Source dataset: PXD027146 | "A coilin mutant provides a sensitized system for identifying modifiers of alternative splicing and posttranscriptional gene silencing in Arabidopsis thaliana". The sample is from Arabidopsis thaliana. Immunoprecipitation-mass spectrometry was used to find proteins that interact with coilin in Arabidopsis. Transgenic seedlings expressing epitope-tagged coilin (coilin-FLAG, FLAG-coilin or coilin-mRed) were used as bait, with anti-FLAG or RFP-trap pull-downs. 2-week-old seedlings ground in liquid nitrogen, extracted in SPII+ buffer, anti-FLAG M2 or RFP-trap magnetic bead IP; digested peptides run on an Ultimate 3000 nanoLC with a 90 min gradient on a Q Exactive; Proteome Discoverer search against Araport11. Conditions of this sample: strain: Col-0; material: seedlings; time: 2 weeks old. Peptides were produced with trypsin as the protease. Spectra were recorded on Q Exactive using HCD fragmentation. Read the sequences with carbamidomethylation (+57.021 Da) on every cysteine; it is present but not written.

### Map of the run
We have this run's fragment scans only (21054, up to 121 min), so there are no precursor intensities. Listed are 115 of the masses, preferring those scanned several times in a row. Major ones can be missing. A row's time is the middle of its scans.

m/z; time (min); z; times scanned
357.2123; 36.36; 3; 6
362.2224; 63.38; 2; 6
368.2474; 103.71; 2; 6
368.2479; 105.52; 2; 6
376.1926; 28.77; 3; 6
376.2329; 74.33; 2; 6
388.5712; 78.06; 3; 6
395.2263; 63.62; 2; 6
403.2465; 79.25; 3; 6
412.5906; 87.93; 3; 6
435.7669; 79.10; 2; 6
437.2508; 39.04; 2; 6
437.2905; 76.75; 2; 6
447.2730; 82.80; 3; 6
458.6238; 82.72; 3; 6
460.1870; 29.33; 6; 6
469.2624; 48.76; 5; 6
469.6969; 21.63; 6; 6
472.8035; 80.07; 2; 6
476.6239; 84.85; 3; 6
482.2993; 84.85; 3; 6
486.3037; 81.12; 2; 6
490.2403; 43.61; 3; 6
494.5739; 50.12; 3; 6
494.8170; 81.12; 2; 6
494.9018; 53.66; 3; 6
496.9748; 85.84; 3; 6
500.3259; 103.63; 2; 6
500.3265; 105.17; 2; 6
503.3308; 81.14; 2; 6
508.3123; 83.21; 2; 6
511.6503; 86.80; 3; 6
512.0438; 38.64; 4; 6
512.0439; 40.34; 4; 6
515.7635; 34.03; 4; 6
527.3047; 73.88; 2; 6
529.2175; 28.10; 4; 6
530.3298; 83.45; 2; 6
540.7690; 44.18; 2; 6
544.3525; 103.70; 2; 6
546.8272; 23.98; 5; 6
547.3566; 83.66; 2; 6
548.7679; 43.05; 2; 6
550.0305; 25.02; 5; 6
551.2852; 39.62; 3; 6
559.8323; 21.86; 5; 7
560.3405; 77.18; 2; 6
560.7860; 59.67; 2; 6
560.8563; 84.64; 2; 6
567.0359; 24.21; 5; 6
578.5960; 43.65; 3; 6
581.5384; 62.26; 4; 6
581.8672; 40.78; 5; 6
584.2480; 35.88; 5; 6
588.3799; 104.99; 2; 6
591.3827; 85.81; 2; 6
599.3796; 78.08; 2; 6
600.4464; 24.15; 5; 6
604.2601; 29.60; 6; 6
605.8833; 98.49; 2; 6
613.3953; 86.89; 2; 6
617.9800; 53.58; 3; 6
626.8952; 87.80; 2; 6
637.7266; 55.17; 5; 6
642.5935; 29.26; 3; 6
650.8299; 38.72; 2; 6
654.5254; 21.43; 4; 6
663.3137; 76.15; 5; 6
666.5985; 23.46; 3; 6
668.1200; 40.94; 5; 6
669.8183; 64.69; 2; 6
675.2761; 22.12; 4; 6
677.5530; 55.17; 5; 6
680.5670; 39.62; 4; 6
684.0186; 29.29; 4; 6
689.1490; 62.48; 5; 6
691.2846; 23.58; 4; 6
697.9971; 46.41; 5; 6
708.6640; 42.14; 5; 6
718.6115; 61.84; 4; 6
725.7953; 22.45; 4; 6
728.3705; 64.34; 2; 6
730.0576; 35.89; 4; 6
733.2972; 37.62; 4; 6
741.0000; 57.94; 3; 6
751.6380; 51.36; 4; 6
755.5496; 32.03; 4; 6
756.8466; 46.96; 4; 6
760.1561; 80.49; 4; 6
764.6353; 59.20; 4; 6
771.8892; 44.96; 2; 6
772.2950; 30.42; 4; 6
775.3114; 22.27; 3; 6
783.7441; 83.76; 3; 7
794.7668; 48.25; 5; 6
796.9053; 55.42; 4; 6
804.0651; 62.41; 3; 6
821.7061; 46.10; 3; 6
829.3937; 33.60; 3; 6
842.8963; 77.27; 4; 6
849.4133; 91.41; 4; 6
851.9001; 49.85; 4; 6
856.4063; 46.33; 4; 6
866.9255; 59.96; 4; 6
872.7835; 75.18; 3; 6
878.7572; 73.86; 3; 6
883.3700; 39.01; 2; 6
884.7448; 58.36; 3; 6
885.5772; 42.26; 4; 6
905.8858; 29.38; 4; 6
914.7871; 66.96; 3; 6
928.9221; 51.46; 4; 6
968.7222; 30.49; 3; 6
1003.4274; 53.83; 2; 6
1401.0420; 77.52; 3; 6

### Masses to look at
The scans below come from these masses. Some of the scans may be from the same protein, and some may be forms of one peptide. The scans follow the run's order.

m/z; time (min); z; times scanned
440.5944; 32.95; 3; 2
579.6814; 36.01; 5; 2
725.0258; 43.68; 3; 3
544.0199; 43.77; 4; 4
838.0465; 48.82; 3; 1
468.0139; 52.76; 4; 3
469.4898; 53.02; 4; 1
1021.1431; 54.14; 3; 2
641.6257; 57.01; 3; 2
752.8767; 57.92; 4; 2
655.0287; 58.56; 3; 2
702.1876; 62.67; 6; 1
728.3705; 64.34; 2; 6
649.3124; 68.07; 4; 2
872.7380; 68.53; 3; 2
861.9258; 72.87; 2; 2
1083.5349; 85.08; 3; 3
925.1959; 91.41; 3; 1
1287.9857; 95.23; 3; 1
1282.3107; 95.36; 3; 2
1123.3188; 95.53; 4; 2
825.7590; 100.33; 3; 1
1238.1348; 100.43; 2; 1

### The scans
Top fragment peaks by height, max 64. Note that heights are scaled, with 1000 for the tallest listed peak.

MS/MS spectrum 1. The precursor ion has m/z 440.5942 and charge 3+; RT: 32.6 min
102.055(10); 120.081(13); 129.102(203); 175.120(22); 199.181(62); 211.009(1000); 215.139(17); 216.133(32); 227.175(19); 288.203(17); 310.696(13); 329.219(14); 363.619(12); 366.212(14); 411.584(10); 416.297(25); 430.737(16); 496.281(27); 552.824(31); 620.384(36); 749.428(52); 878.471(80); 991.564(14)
Assignments: y7 = 878.47, y6 = 749.43, y5 = 620.38, b2 = 216.13, y9(2+) = 552.82, y8(2+) = 496.28, y3 = 416.30, y1 = 175.12, y2 = 288.20, y7-H2O(2+) = 430.74, b3 = 329.22, y8 = 991.56, y6-H2O(2+) = 366.21, immonium F = 120.08, y5(2+) = 310.70, immonium E = 102.06, y10(3+) = 411.58
Proposed sequence: SKLIEEGFKIR
Probability correct: 0.99
Source protein: hypothetical protein (AT9943_LOCUS17021, A0A7G2F1H0)

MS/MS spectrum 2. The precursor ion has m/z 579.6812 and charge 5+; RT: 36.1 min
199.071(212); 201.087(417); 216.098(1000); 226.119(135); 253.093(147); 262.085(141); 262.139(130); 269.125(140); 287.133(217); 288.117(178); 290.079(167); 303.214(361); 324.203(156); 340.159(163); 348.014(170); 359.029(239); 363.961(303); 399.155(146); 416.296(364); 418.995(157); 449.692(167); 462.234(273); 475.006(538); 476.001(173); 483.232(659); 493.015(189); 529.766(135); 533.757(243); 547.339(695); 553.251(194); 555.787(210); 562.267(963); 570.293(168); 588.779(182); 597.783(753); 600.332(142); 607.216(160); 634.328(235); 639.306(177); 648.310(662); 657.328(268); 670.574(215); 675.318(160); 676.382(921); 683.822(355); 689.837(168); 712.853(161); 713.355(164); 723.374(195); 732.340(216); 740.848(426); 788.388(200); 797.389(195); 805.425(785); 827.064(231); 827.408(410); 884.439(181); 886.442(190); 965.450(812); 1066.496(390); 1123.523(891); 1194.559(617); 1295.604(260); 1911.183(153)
Assignments: b2 = 216.10, y9(2+) = 562.27, y5 = 676.38, y9 = 1123.52, y7 = 965.45, y6 = 805.43, y10(2+) = 597.78, y4 = 547.34, y11(2+) = 648.31, y7(2+) = 483.23, y10 = 1194.56, y13(2+) = 740.85, internal AE = 201.09, y8 = 1066.50, y3 = 416.30, y2 = 303.21, y12(2+) = 683.82, internal YLNA = 462.23, y11 = 1295.60, y8(2+) = 533.76, y22(3+) = 827.06, b3 = 287.13, y13-NH3(2+) = 732.34, b2-NH3 = 199.07, y6-NH3 = 788.39, y14(2+) = 797.39, y9-H2O(2+) = 553.25, b17(2+) = 886.44, y10-H2O(2+) = 588.78, internal ETG = 288.12, y11-H2O(2+) = 639.31, internal CE = 290.08, y12-NH3(2+) = 675.32, b4-NH3 = 399.16, internal TC = 262.09, b3-H2O = 269.13
Proposed sequence: SQAETGEIKGHYLNATAGTCEEMIKR
Probability correct: 0.50
Close rivals: SQAETGEIKGHYLNATAGTCEEMLKR [0.50]
I/L variants: identical fragment masses.
Source protein: Ribulose bisphosphate carboxylase large chain (rbcL, O03042)

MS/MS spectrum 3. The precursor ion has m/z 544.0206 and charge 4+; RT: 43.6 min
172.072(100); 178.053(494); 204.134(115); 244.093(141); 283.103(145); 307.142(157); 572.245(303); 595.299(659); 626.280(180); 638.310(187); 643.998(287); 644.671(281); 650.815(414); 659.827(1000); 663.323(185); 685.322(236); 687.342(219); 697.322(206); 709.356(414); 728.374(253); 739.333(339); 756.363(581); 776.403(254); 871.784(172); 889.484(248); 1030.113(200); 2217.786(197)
Assignments: y11(2+) = 659.83, y10(2+) = 595.30, b7 = 756.36, y11-H2O(2+) = 650.82, y12(2+) = 709.36, b7-NH3 = 739.33, b5 = 572.25, y17(3+) = 644.00, y6 = 776.40, y7 = 889.48, b6 = 685.32, y5 = 663.32, y2 = 307.14, b3-H2O = 283.10, b2 = 244.09, internal GN = 172.07
Proposed sequence: NEGRDLAVEGNEIIREACK
Probability correct: 0.99
Source protein: Ribulose bisphosphate carboxylase large chain (rbcL, O03042)

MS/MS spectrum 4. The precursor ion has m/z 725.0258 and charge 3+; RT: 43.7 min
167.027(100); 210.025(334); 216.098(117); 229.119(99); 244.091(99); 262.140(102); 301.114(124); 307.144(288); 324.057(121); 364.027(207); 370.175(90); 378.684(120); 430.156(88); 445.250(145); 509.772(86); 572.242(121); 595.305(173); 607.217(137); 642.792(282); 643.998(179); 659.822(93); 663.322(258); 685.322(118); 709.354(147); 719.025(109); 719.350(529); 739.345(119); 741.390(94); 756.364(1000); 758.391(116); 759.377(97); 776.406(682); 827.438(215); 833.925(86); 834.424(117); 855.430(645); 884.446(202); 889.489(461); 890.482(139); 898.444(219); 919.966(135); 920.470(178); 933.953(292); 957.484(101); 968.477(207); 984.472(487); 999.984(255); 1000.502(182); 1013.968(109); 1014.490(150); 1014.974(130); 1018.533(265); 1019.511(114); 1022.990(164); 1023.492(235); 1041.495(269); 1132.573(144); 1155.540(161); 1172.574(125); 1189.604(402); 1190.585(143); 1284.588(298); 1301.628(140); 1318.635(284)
The same neutral mass as scan 3, at another charge and at about the same time. Shared peaks include scan 3's y2, y5, y6, y7, y10(2+), y11(2+), y12(2+) and y17(3+).
Assignments: b7 = 756.36, y6 = 776.41, b8 = 855.43, precursor-NH3(3+) = 719.35, b9 = 984.47, y7 = 889.49, y10 = 1189.60, b12 = 1284.59, b17(2+) = 933.95, y2 = 307.14, y11 = 1318.64, b12(2+) = 642.79, b10 = 1041.50, y8 = 1018.53, y5 = 663.32, b10-H2O = 1023.49, b16(2+) = 898.44, a8 = 827.44, y17(3+) = 644.00, y10(2+) = 595.31, b11 = 1155.54, y12(2+) = 709.35, y7(2+) = 445.25, y9 = 1132.57, y11-NH3 = 1301.63, y10-NH3 = 1172.57, b3 = 301.11, b5 = 572.24, b7(2+) = 378.68, b7-NH3 = 739.35, b6 = 685.32, a2 = 216.10, b15(2+) iso1 = 834.42, y6-H2O = 758.39, precursor-H2O(3+) = 719.03, b18(2+) = 1013.97, b2 = 244.09, internal DL = 229.12, y6-NH3 = 759.38, y11(2+) = 659.82, b7-NH3(2+) = 370.18, internal EGNE = 430.16, b15(2+) = 833.93, y8(2+) = 509.77
Proposed sequence: NEGRDLAVEGNEIIREACK
Probability correct: 0.99
Source protein: Ribulose bisphosphate carboxylase large chain (rbcL, O03042)

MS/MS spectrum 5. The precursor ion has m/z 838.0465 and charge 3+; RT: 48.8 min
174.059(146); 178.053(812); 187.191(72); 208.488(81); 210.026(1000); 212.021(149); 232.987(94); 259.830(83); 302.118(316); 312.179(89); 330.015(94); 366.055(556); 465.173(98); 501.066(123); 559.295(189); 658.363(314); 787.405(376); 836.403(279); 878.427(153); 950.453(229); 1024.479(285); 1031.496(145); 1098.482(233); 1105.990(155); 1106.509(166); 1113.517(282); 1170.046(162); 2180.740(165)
Assignments: y7 = 787.41, b2 = 302.12, y6 = 658.36, y16(2+) = 1024.48, y5 = 559.30, y18(2+) = 1170.05, y14(2+) = 878.43, b1 = 174.06, b3 = 465.17
Proposed sequence: (ac)-MQYYENREKDYYEVAQGQR
Probability correct: 0.99
Source protein: Filaggrin-like protein (PARCL, Q9C7W1)

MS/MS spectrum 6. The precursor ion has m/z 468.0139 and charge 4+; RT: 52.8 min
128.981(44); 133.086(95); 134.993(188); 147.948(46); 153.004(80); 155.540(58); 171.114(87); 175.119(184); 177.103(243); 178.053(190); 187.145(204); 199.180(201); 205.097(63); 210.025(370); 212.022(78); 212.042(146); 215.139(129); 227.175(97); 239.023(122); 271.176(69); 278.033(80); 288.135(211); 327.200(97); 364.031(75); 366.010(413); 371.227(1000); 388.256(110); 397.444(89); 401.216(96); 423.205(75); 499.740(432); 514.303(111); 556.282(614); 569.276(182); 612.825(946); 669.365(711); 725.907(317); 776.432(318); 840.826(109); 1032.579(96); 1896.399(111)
Assignments: y10(2+) = 612.83, y11(2+) = 669.37, y9(2+) = 556.28, y8(2+) = 499.74, y13(2+) = 776.43, y12(2+) = 725.91, internal GF-CO = 177.10, internal TI-CO = 187.15, internal II-CO = 199.18, y1 = 175.12, y4 = 569.28, internal TI = 215.14, b5-H2O = 514.30, internal II = 227.18, b4-H2O = 401.22, b2 = 171.11, y3-NH3 = 423.21, internal GF = 205.10
Proposed sequence: LGFTIILLTGRDEHQR
Probability correct: 0.99
Source protein: hypothetical protein (AT9943_LOCUS17021, A0A7G2F1H0)

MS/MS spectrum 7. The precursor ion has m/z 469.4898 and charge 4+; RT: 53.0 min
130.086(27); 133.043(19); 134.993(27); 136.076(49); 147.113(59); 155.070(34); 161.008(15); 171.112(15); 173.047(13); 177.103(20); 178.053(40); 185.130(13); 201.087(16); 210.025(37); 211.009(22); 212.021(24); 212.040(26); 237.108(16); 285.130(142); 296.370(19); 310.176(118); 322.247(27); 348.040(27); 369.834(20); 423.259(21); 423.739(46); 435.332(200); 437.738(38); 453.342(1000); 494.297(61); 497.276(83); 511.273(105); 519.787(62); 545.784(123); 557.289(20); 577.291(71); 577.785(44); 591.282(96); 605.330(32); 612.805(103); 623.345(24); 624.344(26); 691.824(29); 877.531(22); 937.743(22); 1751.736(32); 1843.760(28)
Assignments: y2 = 310.18, b7(2+) = 511.27, b8(2+) = 591.28, y4 = 494.30, y1 = 147.11, immonium Y = 136.08, b6(2+) = 437.74, y5-H2O = 605.33, y1-NH3 = 130.09, y5 = 623.35, y3 = 423.26, immonium C(cam) = 133.04
Proposed sequence: WRDRFLFCAEAIYK
Probability correct: 0.99
Source protein: Ribulose bisphosphate carboxylase large chain (rbcL, O03042)

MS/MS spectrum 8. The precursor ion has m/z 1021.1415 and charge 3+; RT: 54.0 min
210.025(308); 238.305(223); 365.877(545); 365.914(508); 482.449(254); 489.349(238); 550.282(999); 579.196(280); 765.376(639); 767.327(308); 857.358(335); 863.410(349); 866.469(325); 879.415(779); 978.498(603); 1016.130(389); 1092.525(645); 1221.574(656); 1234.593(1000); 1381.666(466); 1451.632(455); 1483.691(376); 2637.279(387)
Assignments: b11 = 1234.59, y4 = 550.28, y7 = 879.42, y10 = 1221.57, y9 = 1092.53, y6 = 765.38, y8 = 978.50, b12 = 1381.67, y12 = 1451.63, b15(2+) = 863.41
Proposed sequence: AVYECLRGGLDFTKDDENVNSQPFMR
Probability correct: 0.90
Source protein: Ribulose bisphosphate carboxylase large chain (rbcL, O03042)

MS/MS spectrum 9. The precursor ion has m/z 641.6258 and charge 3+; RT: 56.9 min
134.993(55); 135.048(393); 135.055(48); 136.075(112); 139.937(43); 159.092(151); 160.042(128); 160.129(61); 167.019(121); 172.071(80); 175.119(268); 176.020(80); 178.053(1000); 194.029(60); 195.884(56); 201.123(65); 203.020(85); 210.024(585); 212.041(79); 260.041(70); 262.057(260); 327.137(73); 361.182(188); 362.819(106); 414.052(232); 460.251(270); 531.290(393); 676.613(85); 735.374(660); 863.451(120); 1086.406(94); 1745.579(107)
Assignments: y7 = 735.37, y5 = 531.29, y4 = 460.25, y1 = 175.12, y3 = 361.18, immonium W = 159.09, y8 = 863.45, b2 = 172.07
Proposed sequence: GNSGDQWSDLQGFAVADR
Probability correct: 0.90
Source protein: hypothetical protein (AT9943_LOCUS17021, A0A7G2F1H0)

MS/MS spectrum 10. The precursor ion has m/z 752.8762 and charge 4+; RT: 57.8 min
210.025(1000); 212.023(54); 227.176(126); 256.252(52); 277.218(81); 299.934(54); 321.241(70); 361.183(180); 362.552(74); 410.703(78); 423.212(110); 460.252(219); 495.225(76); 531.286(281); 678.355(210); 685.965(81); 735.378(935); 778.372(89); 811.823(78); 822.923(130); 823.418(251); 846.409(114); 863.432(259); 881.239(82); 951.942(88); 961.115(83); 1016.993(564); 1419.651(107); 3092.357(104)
Compared with scan 9, this peptide measures about 1085.62 Da heavier. The peaks in common include that scan's y3, y4, y5, y7 and y8.
Assignments: y7 = 735.38, b18(2+) = 1016.99, y5 = 531.29, y8 = 863.43, b15(2+) iso1 = 823.42, y4 = 460.25, y6 = 678.36, y3 = 361.18, b15(2+) = 822.92, b2 = 227.18, y8-NH3 = 846.41, y8-H2O(2+) = 423.21
Proposed sequence: LIEEGFKIRGNSGDQWSDLQGFAVADR
Probability correct: 0.90
Source protein: hypothetical protein (AT9943_LOCUS17021, A0A7G2F1H0)

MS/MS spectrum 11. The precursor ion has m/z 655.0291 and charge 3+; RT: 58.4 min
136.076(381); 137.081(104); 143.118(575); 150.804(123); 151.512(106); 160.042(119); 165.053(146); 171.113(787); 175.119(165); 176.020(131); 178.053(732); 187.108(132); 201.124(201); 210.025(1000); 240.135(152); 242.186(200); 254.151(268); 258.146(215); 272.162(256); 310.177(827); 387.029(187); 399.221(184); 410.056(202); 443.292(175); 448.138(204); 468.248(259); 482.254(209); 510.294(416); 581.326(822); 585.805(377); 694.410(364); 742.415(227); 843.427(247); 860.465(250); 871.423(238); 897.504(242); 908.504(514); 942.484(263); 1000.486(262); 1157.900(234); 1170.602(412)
Assignments: y2 = 310.18, y5 = 581.33, b2 = 171.11, a2 = 143.12, y8 = 908.50, y4 = 510.29, b11 = 1170.60, immonium Y = 136.08, b11(2+) = 585.81, y6 = 694.41, b9 = 942.48, a3 = 272.16, internal EK = 258.15, internal SI = 201.12, internal KL = 242.19, internal DVLA = 399.22, internal EK-H2O = 240.14, immonium Y iso1 = 137.08
Proposed sequence: VAEEKLGSQLDVLASIKY
Probability correct: 0.90
Source protein: Large ribosomal subunit protein uL13y (RPL13AB, Q9LRX8)

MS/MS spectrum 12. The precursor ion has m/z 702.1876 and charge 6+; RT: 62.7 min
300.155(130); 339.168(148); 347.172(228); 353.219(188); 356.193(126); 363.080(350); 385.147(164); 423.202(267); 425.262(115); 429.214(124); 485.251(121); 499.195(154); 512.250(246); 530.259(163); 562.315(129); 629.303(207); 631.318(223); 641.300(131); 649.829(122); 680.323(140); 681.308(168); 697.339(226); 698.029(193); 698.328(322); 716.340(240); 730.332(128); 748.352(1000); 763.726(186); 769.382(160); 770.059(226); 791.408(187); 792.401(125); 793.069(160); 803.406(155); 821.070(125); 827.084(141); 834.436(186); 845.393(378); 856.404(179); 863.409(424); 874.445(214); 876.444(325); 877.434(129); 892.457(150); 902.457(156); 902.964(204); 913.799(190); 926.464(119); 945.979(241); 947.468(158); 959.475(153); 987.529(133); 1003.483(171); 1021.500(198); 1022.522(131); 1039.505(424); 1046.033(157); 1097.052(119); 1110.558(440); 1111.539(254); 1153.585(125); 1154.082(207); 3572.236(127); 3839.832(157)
Assignments: y27(3+) = 1039.51, y15(2+) = 945.98, y19(2+) iso1 = 1154.08, y14(2+) iso1 = 902.96, y24(3+) = 913.80, y20(3+) = 793.07, y19(3+) = 769.38, y25(3+) = 947.47, y17(2+) = 1046.03, y14(2+) = 902.46, b3 = 300.16, y4 = 562.32, y19(2+) = 1153.59, y3 = 425.26
Proposed sequence: ELGVPIVMHDYLTGGFTANTSLSHYCRDNGLLLHIHR picked at isotope +1
Probability correct: 0.65
Close rivals: ELGVPIVMHDYLTGGFTANTSLSHYCRDN(deam)GLLLHIHR [0.15]; ELGVPIVMHDYLTGGFTAN(deam)TSLSHYCRDNGLLLHIHR [0.10]
Either deamidation, or the instrument picked a heavier isotope.
Source protein: Ribulose bisphosphate carboxylase large chain (rbcL, O03042)

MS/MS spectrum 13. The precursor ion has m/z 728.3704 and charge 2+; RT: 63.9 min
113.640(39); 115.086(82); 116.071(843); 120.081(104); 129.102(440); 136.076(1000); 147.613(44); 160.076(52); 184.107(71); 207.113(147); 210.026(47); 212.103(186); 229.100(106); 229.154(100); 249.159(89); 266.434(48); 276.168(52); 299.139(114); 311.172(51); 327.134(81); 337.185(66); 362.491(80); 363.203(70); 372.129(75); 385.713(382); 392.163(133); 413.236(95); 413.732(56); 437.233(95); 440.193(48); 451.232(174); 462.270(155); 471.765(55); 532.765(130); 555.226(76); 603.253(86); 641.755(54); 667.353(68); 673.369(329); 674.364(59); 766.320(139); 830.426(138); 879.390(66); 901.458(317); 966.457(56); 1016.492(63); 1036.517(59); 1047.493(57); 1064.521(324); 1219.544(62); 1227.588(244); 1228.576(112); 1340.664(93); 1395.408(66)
Assignments: immonium Y = 136.08, y1 = 116.07, b7(2+) = 385.71, b6 = 673.37, b9 = 1064.52, b8 = 901.46, b10 = 1227.59, internal PN = 212.10, b8(2+) = 451.23, b4 = 462.27, a2 = 207.11, internal PNPMYY = 766.32, internal PMY = 392.16, b9(2+) = 532.77, internal YY-CO = 299.14, internal PM = 229.10, immonium F = 120.08, y2 = 229.15, b11 = 1340.66, internal YY = 327.13, internal PMYY = 555.23, internal PN-CO = 184.11, b3 = 363.20, b6(2+) = 337.19, b9-NH3 = 1047.49, internal FK = 276.17, internal VPN = 311.17, internal PNPM = 440.19
Proposed sequence: SFKVPNPMYYIP
Probability correct: 0.99
Source protein: hypothetical protein (AT9943_LOCUS17021, A0A7G2F1H0)

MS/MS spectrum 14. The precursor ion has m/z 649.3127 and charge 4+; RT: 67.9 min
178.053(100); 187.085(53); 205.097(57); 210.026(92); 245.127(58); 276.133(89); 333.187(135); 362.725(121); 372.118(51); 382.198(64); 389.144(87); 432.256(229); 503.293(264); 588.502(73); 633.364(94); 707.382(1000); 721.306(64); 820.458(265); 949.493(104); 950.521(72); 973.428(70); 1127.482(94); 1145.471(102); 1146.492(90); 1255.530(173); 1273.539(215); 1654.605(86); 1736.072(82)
Assignments: y7 = 707.38, y8 = 820.46, y5 = 503.29, y4 = 432.26, b12 = 1273.54, b12-H2O = 1255.53, y3 = 333.19, b11 = 1145.47, b11-H2O = 1127.48, internal GFA = 276.13, internal WSD = 389.14, b9 = 973.43, b13-H2O(2+) = 721.31, y2-NH3 = 245.13, internal GF = 205.10
Proposed sequence: EGYTIHGNTGDQWSDLLGFAVASR
Probability correct: 0.90
Source protein: hypothetical protein (AT9943_LOCUS17021, A0A7G2F1H0)

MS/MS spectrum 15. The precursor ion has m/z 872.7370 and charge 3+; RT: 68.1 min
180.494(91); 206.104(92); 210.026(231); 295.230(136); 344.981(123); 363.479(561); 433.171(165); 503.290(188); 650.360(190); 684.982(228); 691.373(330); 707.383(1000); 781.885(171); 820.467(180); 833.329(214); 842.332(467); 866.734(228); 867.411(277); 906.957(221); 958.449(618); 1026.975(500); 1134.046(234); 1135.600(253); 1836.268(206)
Assignments: y7 = 707.38, y18(2+) = 958.45, y19(2+) = 1026.98, b15(2+) = 842.33, y11 = 1135.60, y21(2+) = 1134.05, precursor-H2O(3+) = 866.73, b15-H2O(2+) = 833.33, y6 = 650.36, y5 = 503.29, y8 = 820.47, b4-H2O = 433.17
Proposed sequence: EGYTIHGNTGDQWSDLLGFAVASR plus a sodium ion in place of a proton (+21.982 Da), site not determined
Probability correct: 0.40
Source protein: hypothetical protein (AT9943_LOCUS17021, A0A7G2F1H0), if the peptide is right

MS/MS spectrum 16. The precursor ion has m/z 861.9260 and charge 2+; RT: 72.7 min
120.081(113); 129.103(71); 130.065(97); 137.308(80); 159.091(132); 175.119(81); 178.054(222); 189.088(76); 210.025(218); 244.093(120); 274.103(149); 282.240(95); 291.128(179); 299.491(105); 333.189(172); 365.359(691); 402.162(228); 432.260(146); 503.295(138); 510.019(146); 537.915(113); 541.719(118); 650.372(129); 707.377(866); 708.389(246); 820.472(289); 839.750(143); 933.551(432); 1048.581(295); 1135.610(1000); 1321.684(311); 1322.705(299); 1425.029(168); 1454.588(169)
Relative to scan 14, this peptide measures about 871.38 Da lighter. The peaks in common include that scan's y3, y4, y5, y7 and y8. Shifted by that mass: that scan's b12 to 402.16 (b4 here).
Assignments: y11 = 1135.61, y7 = 707.38, y9 = 933.55, y12 = 1321.68, y10 = 1048.58, y8 = 820.47, b4 = 402.16, y3 = 333.19, b3 = 274.10, y4 = 432.26, y5 = 503.30, immonium W = 159.09, y6 = 650.37, internal DQ = 244.09, immonium F = 120.08, y1 = 175.12
Proposed sequence: TGDQWSDLLGFAVASR
Probability correct: 0.99
Source protein: hypothetical protein (AT9943_LOCUS17021, A0A7G2F1H0)

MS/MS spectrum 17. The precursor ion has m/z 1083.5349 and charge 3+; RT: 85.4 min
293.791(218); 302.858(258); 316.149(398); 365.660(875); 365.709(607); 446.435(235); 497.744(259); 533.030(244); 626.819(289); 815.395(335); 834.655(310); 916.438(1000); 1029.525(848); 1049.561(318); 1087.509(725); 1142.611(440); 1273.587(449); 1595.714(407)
Assignments: y7 = 916.44, y8 = 1029.53, b11 = 1087.51, b12 = 1273.59, y9 = 1142.61, b3 = 316.15, y6 = 815.40
Proposed sequence: SVEISGDGKDVWIFDIDETLLTNIDYYK
Probability correct: 0.90
Source protein: hypothetical protein (AT9943_LOCUS17021, A0A7G2F1H0)

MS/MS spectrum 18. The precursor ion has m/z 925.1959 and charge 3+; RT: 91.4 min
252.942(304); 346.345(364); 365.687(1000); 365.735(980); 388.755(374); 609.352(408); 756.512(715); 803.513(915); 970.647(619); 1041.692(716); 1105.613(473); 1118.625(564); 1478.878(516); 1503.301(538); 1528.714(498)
Assignments: b7 = 803.51, y9 = 1041.69, y6 = 756.51, y8 = 970.65, b10 = 1118.63, b11(2+) = 609.35
Proposed sequence: (pyro)-QRPLLIVAEDVESDALATLILNKLR
Probability correct: 0.90
Source protein: Chaperonin CPN60-like 1, mitochondrial (At2g33210, Q8L7B5)

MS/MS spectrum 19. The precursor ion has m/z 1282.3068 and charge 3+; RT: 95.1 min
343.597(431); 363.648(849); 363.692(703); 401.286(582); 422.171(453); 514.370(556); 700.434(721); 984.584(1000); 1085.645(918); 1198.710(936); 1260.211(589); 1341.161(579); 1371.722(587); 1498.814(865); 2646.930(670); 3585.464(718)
Assignments: y9 = 984.58, y11 = 1198.71, y14 = 1498.81, y6 = 700.43, y3 = 401.29, y4 = 514.37
Proposed sequence: GFLASVDSYMNLQLGNTEEYIDGQLTGNLGEILIR picked at isotope +1
Probability correct: 0.45
Close rivals: GFLASVDSYMNLQLGN(deam)TEEYIDGQLTGNLGEILIR [0.05]; GFLASVDSYMN(deam)LQLGNTEEYIDGQLTGNLGEILIR [0.05]
Either deamidation, or the instrument picked a heavier isotope.
Source protein: Probable small nuclear ribonucleoprotein F (At4g30220, Q9SUM2), if the peptide is right

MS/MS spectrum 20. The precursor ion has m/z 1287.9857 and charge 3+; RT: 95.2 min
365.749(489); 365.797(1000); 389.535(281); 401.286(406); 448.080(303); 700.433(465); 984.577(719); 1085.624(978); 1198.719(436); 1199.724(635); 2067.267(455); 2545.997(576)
Assignments: y10 = 1085.62, y9 = 984.58, y11 iso1 = 1199.72, y6 = 700.43, y11 = 1198.72, y3 = 401.29
Proposed sequence: GFLASVDSYM(ox)NLQLGNTEEYIDGQLTGNLGEILIR picked at isotope +2
Probability correct: 0.50
Source protein: Probable small nuclear ribonucleoprotein F (At4g30220, Q9SUM2), if the peptide is right

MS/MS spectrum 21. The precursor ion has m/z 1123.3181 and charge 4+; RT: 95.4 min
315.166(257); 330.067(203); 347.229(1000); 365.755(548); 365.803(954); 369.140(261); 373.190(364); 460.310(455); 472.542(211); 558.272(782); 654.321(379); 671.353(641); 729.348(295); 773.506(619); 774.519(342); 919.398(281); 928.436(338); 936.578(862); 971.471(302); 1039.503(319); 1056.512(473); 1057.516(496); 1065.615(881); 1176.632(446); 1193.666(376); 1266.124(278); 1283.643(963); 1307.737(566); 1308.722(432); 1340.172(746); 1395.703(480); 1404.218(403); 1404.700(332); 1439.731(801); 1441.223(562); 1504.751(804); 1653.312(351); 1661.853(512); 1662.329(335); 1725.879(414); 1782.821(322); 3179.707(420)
Assignments: y3 = 347.23, y21(2+) = 1283.64, y9 = 1065.62, y8 = 936.58, y24(2+) = 1439.73, b5 = 558.27, y22(2+) = 1340.17, b6 = 671.35, y7 = 773.51, y11 = 1307.74, b9 iso1 = 1057.52, y23-NH3(2+) = 1395.70, b9 = 1056.51, y4 = 460.31, y10-NH3 = 1176.63, y23(2+) = 1404.22, b6-NH3 = 654.32, y10 = 1193.67, internal LQM = 373.19, b9-NH3 = 1039.50, internal ISN = 315.17
Proposed sequence: GQLQMIQEQISNLEAQITDVRQEIECQNQEYSLLLSIK
Probability correct: 0.90
Source protein: Keratin, type I cytoskeletal 9 (KRT9, P35527, Homo sapiens) (or a close relative), a common contaminant

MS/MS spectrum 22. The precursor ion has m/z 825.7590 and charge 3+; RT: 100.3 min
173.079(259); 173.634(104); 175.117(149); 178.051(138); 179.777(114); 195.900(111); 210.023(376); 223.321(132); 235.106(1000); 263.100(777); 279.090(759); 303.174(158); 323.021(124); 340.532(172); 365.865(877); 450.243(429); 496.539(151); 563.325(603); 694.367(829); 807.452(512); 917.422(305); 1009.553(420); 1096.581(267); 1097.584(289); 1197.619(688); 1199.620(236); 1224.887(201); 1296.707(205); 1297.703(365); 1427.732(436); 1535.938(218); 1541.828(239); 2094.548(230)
Assignments: a2 = 235.11, y6 = 694.37, b2 = 263.10, y11 = 1197.62, y5 = 563.33, y7 = 807.45, y13 = 1427.73, y4 = 450.24, y9 = 1009.55, b9-H2O = 917.42, y10 iso1 = 1097.58, y10 = 1096.58, y12 = 1296.71, y3 = 303.17, y1 = 175.12
Proposed sequence: DFIGSSTNLIMVTSTTLMLFAGR
Probability correct: 0.99
Source protein: Photosystem I reaction center subunit psaK, chloroplastic (PSAK, Q9SUI5)

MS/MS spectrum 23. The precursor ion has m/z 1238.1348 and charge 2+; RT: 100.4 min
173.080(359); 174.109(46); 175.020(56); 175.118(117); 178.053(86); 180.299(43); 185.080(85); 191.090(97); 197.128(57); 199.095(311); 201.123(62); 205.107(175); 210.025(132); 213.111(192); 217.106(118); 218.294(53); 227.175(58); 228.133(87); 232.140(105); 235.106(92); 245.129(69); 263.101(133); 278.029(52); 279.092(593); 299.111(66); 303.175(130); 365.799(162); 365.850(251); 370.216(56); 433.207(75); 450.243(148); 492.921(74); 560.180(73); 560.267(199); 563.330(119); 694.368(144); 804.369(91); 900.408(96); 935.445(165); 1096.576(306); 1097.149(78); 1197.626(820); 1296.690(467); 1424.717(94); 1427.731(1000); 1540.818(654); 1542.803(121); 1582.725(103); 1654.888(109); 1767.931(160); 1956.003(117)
Same neutral mass as scan 22, in a different charge state and at about the same time. Recurring here: that scan's y3, y4, y5, y6, y10, y11, y12 and y13.
Assignments: y13 = 1427.73, y11 = 1197.63, y14 = 1540.82, y12 = 1296.69, y10 = 1096.58, b9 = 935.45, y16 = 1767.93, y4 = 450.24, y6 = 694.37, b2 = 263.10, y3 = 303.18, y5 = 563.33, y18 = 1956.00, y1 = 175.12, y2 = 232.14, a2 = 235.11, internal NL = 228.13, b4 = 433.21, internal IM = 245.13, internal VT = 201.12, internal LI = 227.18
Proposed sequence: DFIGSSTNLIMVTSTTLMLFAGR
Probability correct: 0.99
Source protein: Photosystem I reaction center subunit psaK, chloroplastic (PSAK, Q9SUI5)

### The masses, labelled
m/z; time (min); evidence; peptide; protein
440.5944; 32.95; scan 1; SKLIEEGFKIR; hypothetical protein (A0A7G2F1H0)
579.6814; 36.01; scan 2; SQAETGEIKGHYLNATAGTCEEMIKR (I or L uncertain); rbcL
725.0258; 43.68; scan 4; NEGRDLAVEGNEIIREACK; rbcL
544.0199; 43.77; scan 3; NEGRDLAVEGNEIIREACK; rbcL
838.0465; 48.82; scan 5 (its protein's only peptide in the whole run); (ac)-MQYYENREKDYYEVAQGQR; PARCL (rests on one peptide)
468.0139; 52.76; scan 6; LGFTIILLTGRDEHQR; hypothetical protein (A0A7G2F1H0)
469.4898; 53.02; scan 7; WRDRFLFCAEAIYK; rbcL
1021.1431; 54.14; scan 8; AVYECLRGGLDFTKDDENVNSQPFMR; rbcL
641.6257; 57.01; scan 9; GNSGDQWSDLQGFAVADR; hypothetical protein (A0A7G2F1H0)
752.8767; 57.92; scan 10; LIEEGFKIRGNSGDQWSDLQGFAVADR; hypothetical protein (A0A7G2F1H0)
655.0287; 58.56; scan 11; VAEEKLGSQLDVLASIKY; RPL13AB
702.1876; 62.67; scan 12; ELGVPIVMHDYLTGGFTANTSLSHYCRDNGLLLHIHR picked at isotope +1 (uncertain); rbcL
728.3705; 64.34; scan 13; SFKVPNPMYYIP; hypothetical protein (A0A7G2F1H0)
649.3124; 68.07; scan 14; EGYTIHGNTGDQWSDLLGFAVASR; hypothetical protein (A0A7G2F1H0)
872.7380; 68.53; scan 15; EGYTIHGNTGDQWSDLLGFAVASR and a sodium ion in place of a proton (+21.982 Da), position not fixed by the fragments (only a guess); hypothetical protein (A0A7G2F1H0), if the peptide is right
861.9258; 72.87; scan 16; TGDQWSDLLGFAVASR; hypothetical protein (A0A7G2F1H0)
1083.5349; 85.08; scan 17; SVEISGDGKDVWIFDIDETLLTNIDYYK; hypothetical protein (A0A7G2F1H0)
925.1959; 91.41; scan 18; (pyro)-QRPLLIVAEDVESDALATLILNKLR; At2g33210
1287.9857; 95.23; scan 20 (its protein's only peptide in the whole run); GFLASVDSYM(ox)NLQLGNTEEYIDGQLTGNLGEILIR picked at isotope +2 (uncertain); At4g30220, if the peptide is right (rests on one peptide)
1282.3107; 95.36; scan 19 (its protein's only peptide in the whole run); GFLASVDSYMNLQLGNTEEYIDGQLTGNLGEILIR picked at isotope +1 (only a guess); At4g30220, if the peptide is right (rests on one peptide)
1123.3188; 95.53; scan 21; GQLQMIQEQISNLEAQITDVRQEIECQNQEYSLLLSIK; KRT9 of Homo sapiens (or a close relative), a contaminant
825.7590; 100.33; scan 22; DFIGSSTNLIMVTSTTLMLFAGR; PSAK
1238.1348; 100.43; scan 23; DFIGSSTNLIMVTSTTLMLFAGR; PSAK

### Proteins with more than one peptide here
- Scans 1, 6, 9, 10, 13, 14, 16 and 17: 8 peptides of hypothetical protein (AT9943_LOCUS17021, A0A7G2F1H0). These scans cover residues 221-244, 341-368, 407-422 and 461-501 of its 501 residues. Scan 15 may belong here too.
- Scans 2, 3, 4, 7, 8 and 12: 5 peptides of Ribulose bisphosphate carboxylase large chain (rbcL, O03042). These scans cover residues 188-253, 259-295 and 432-450 of its 479 residues.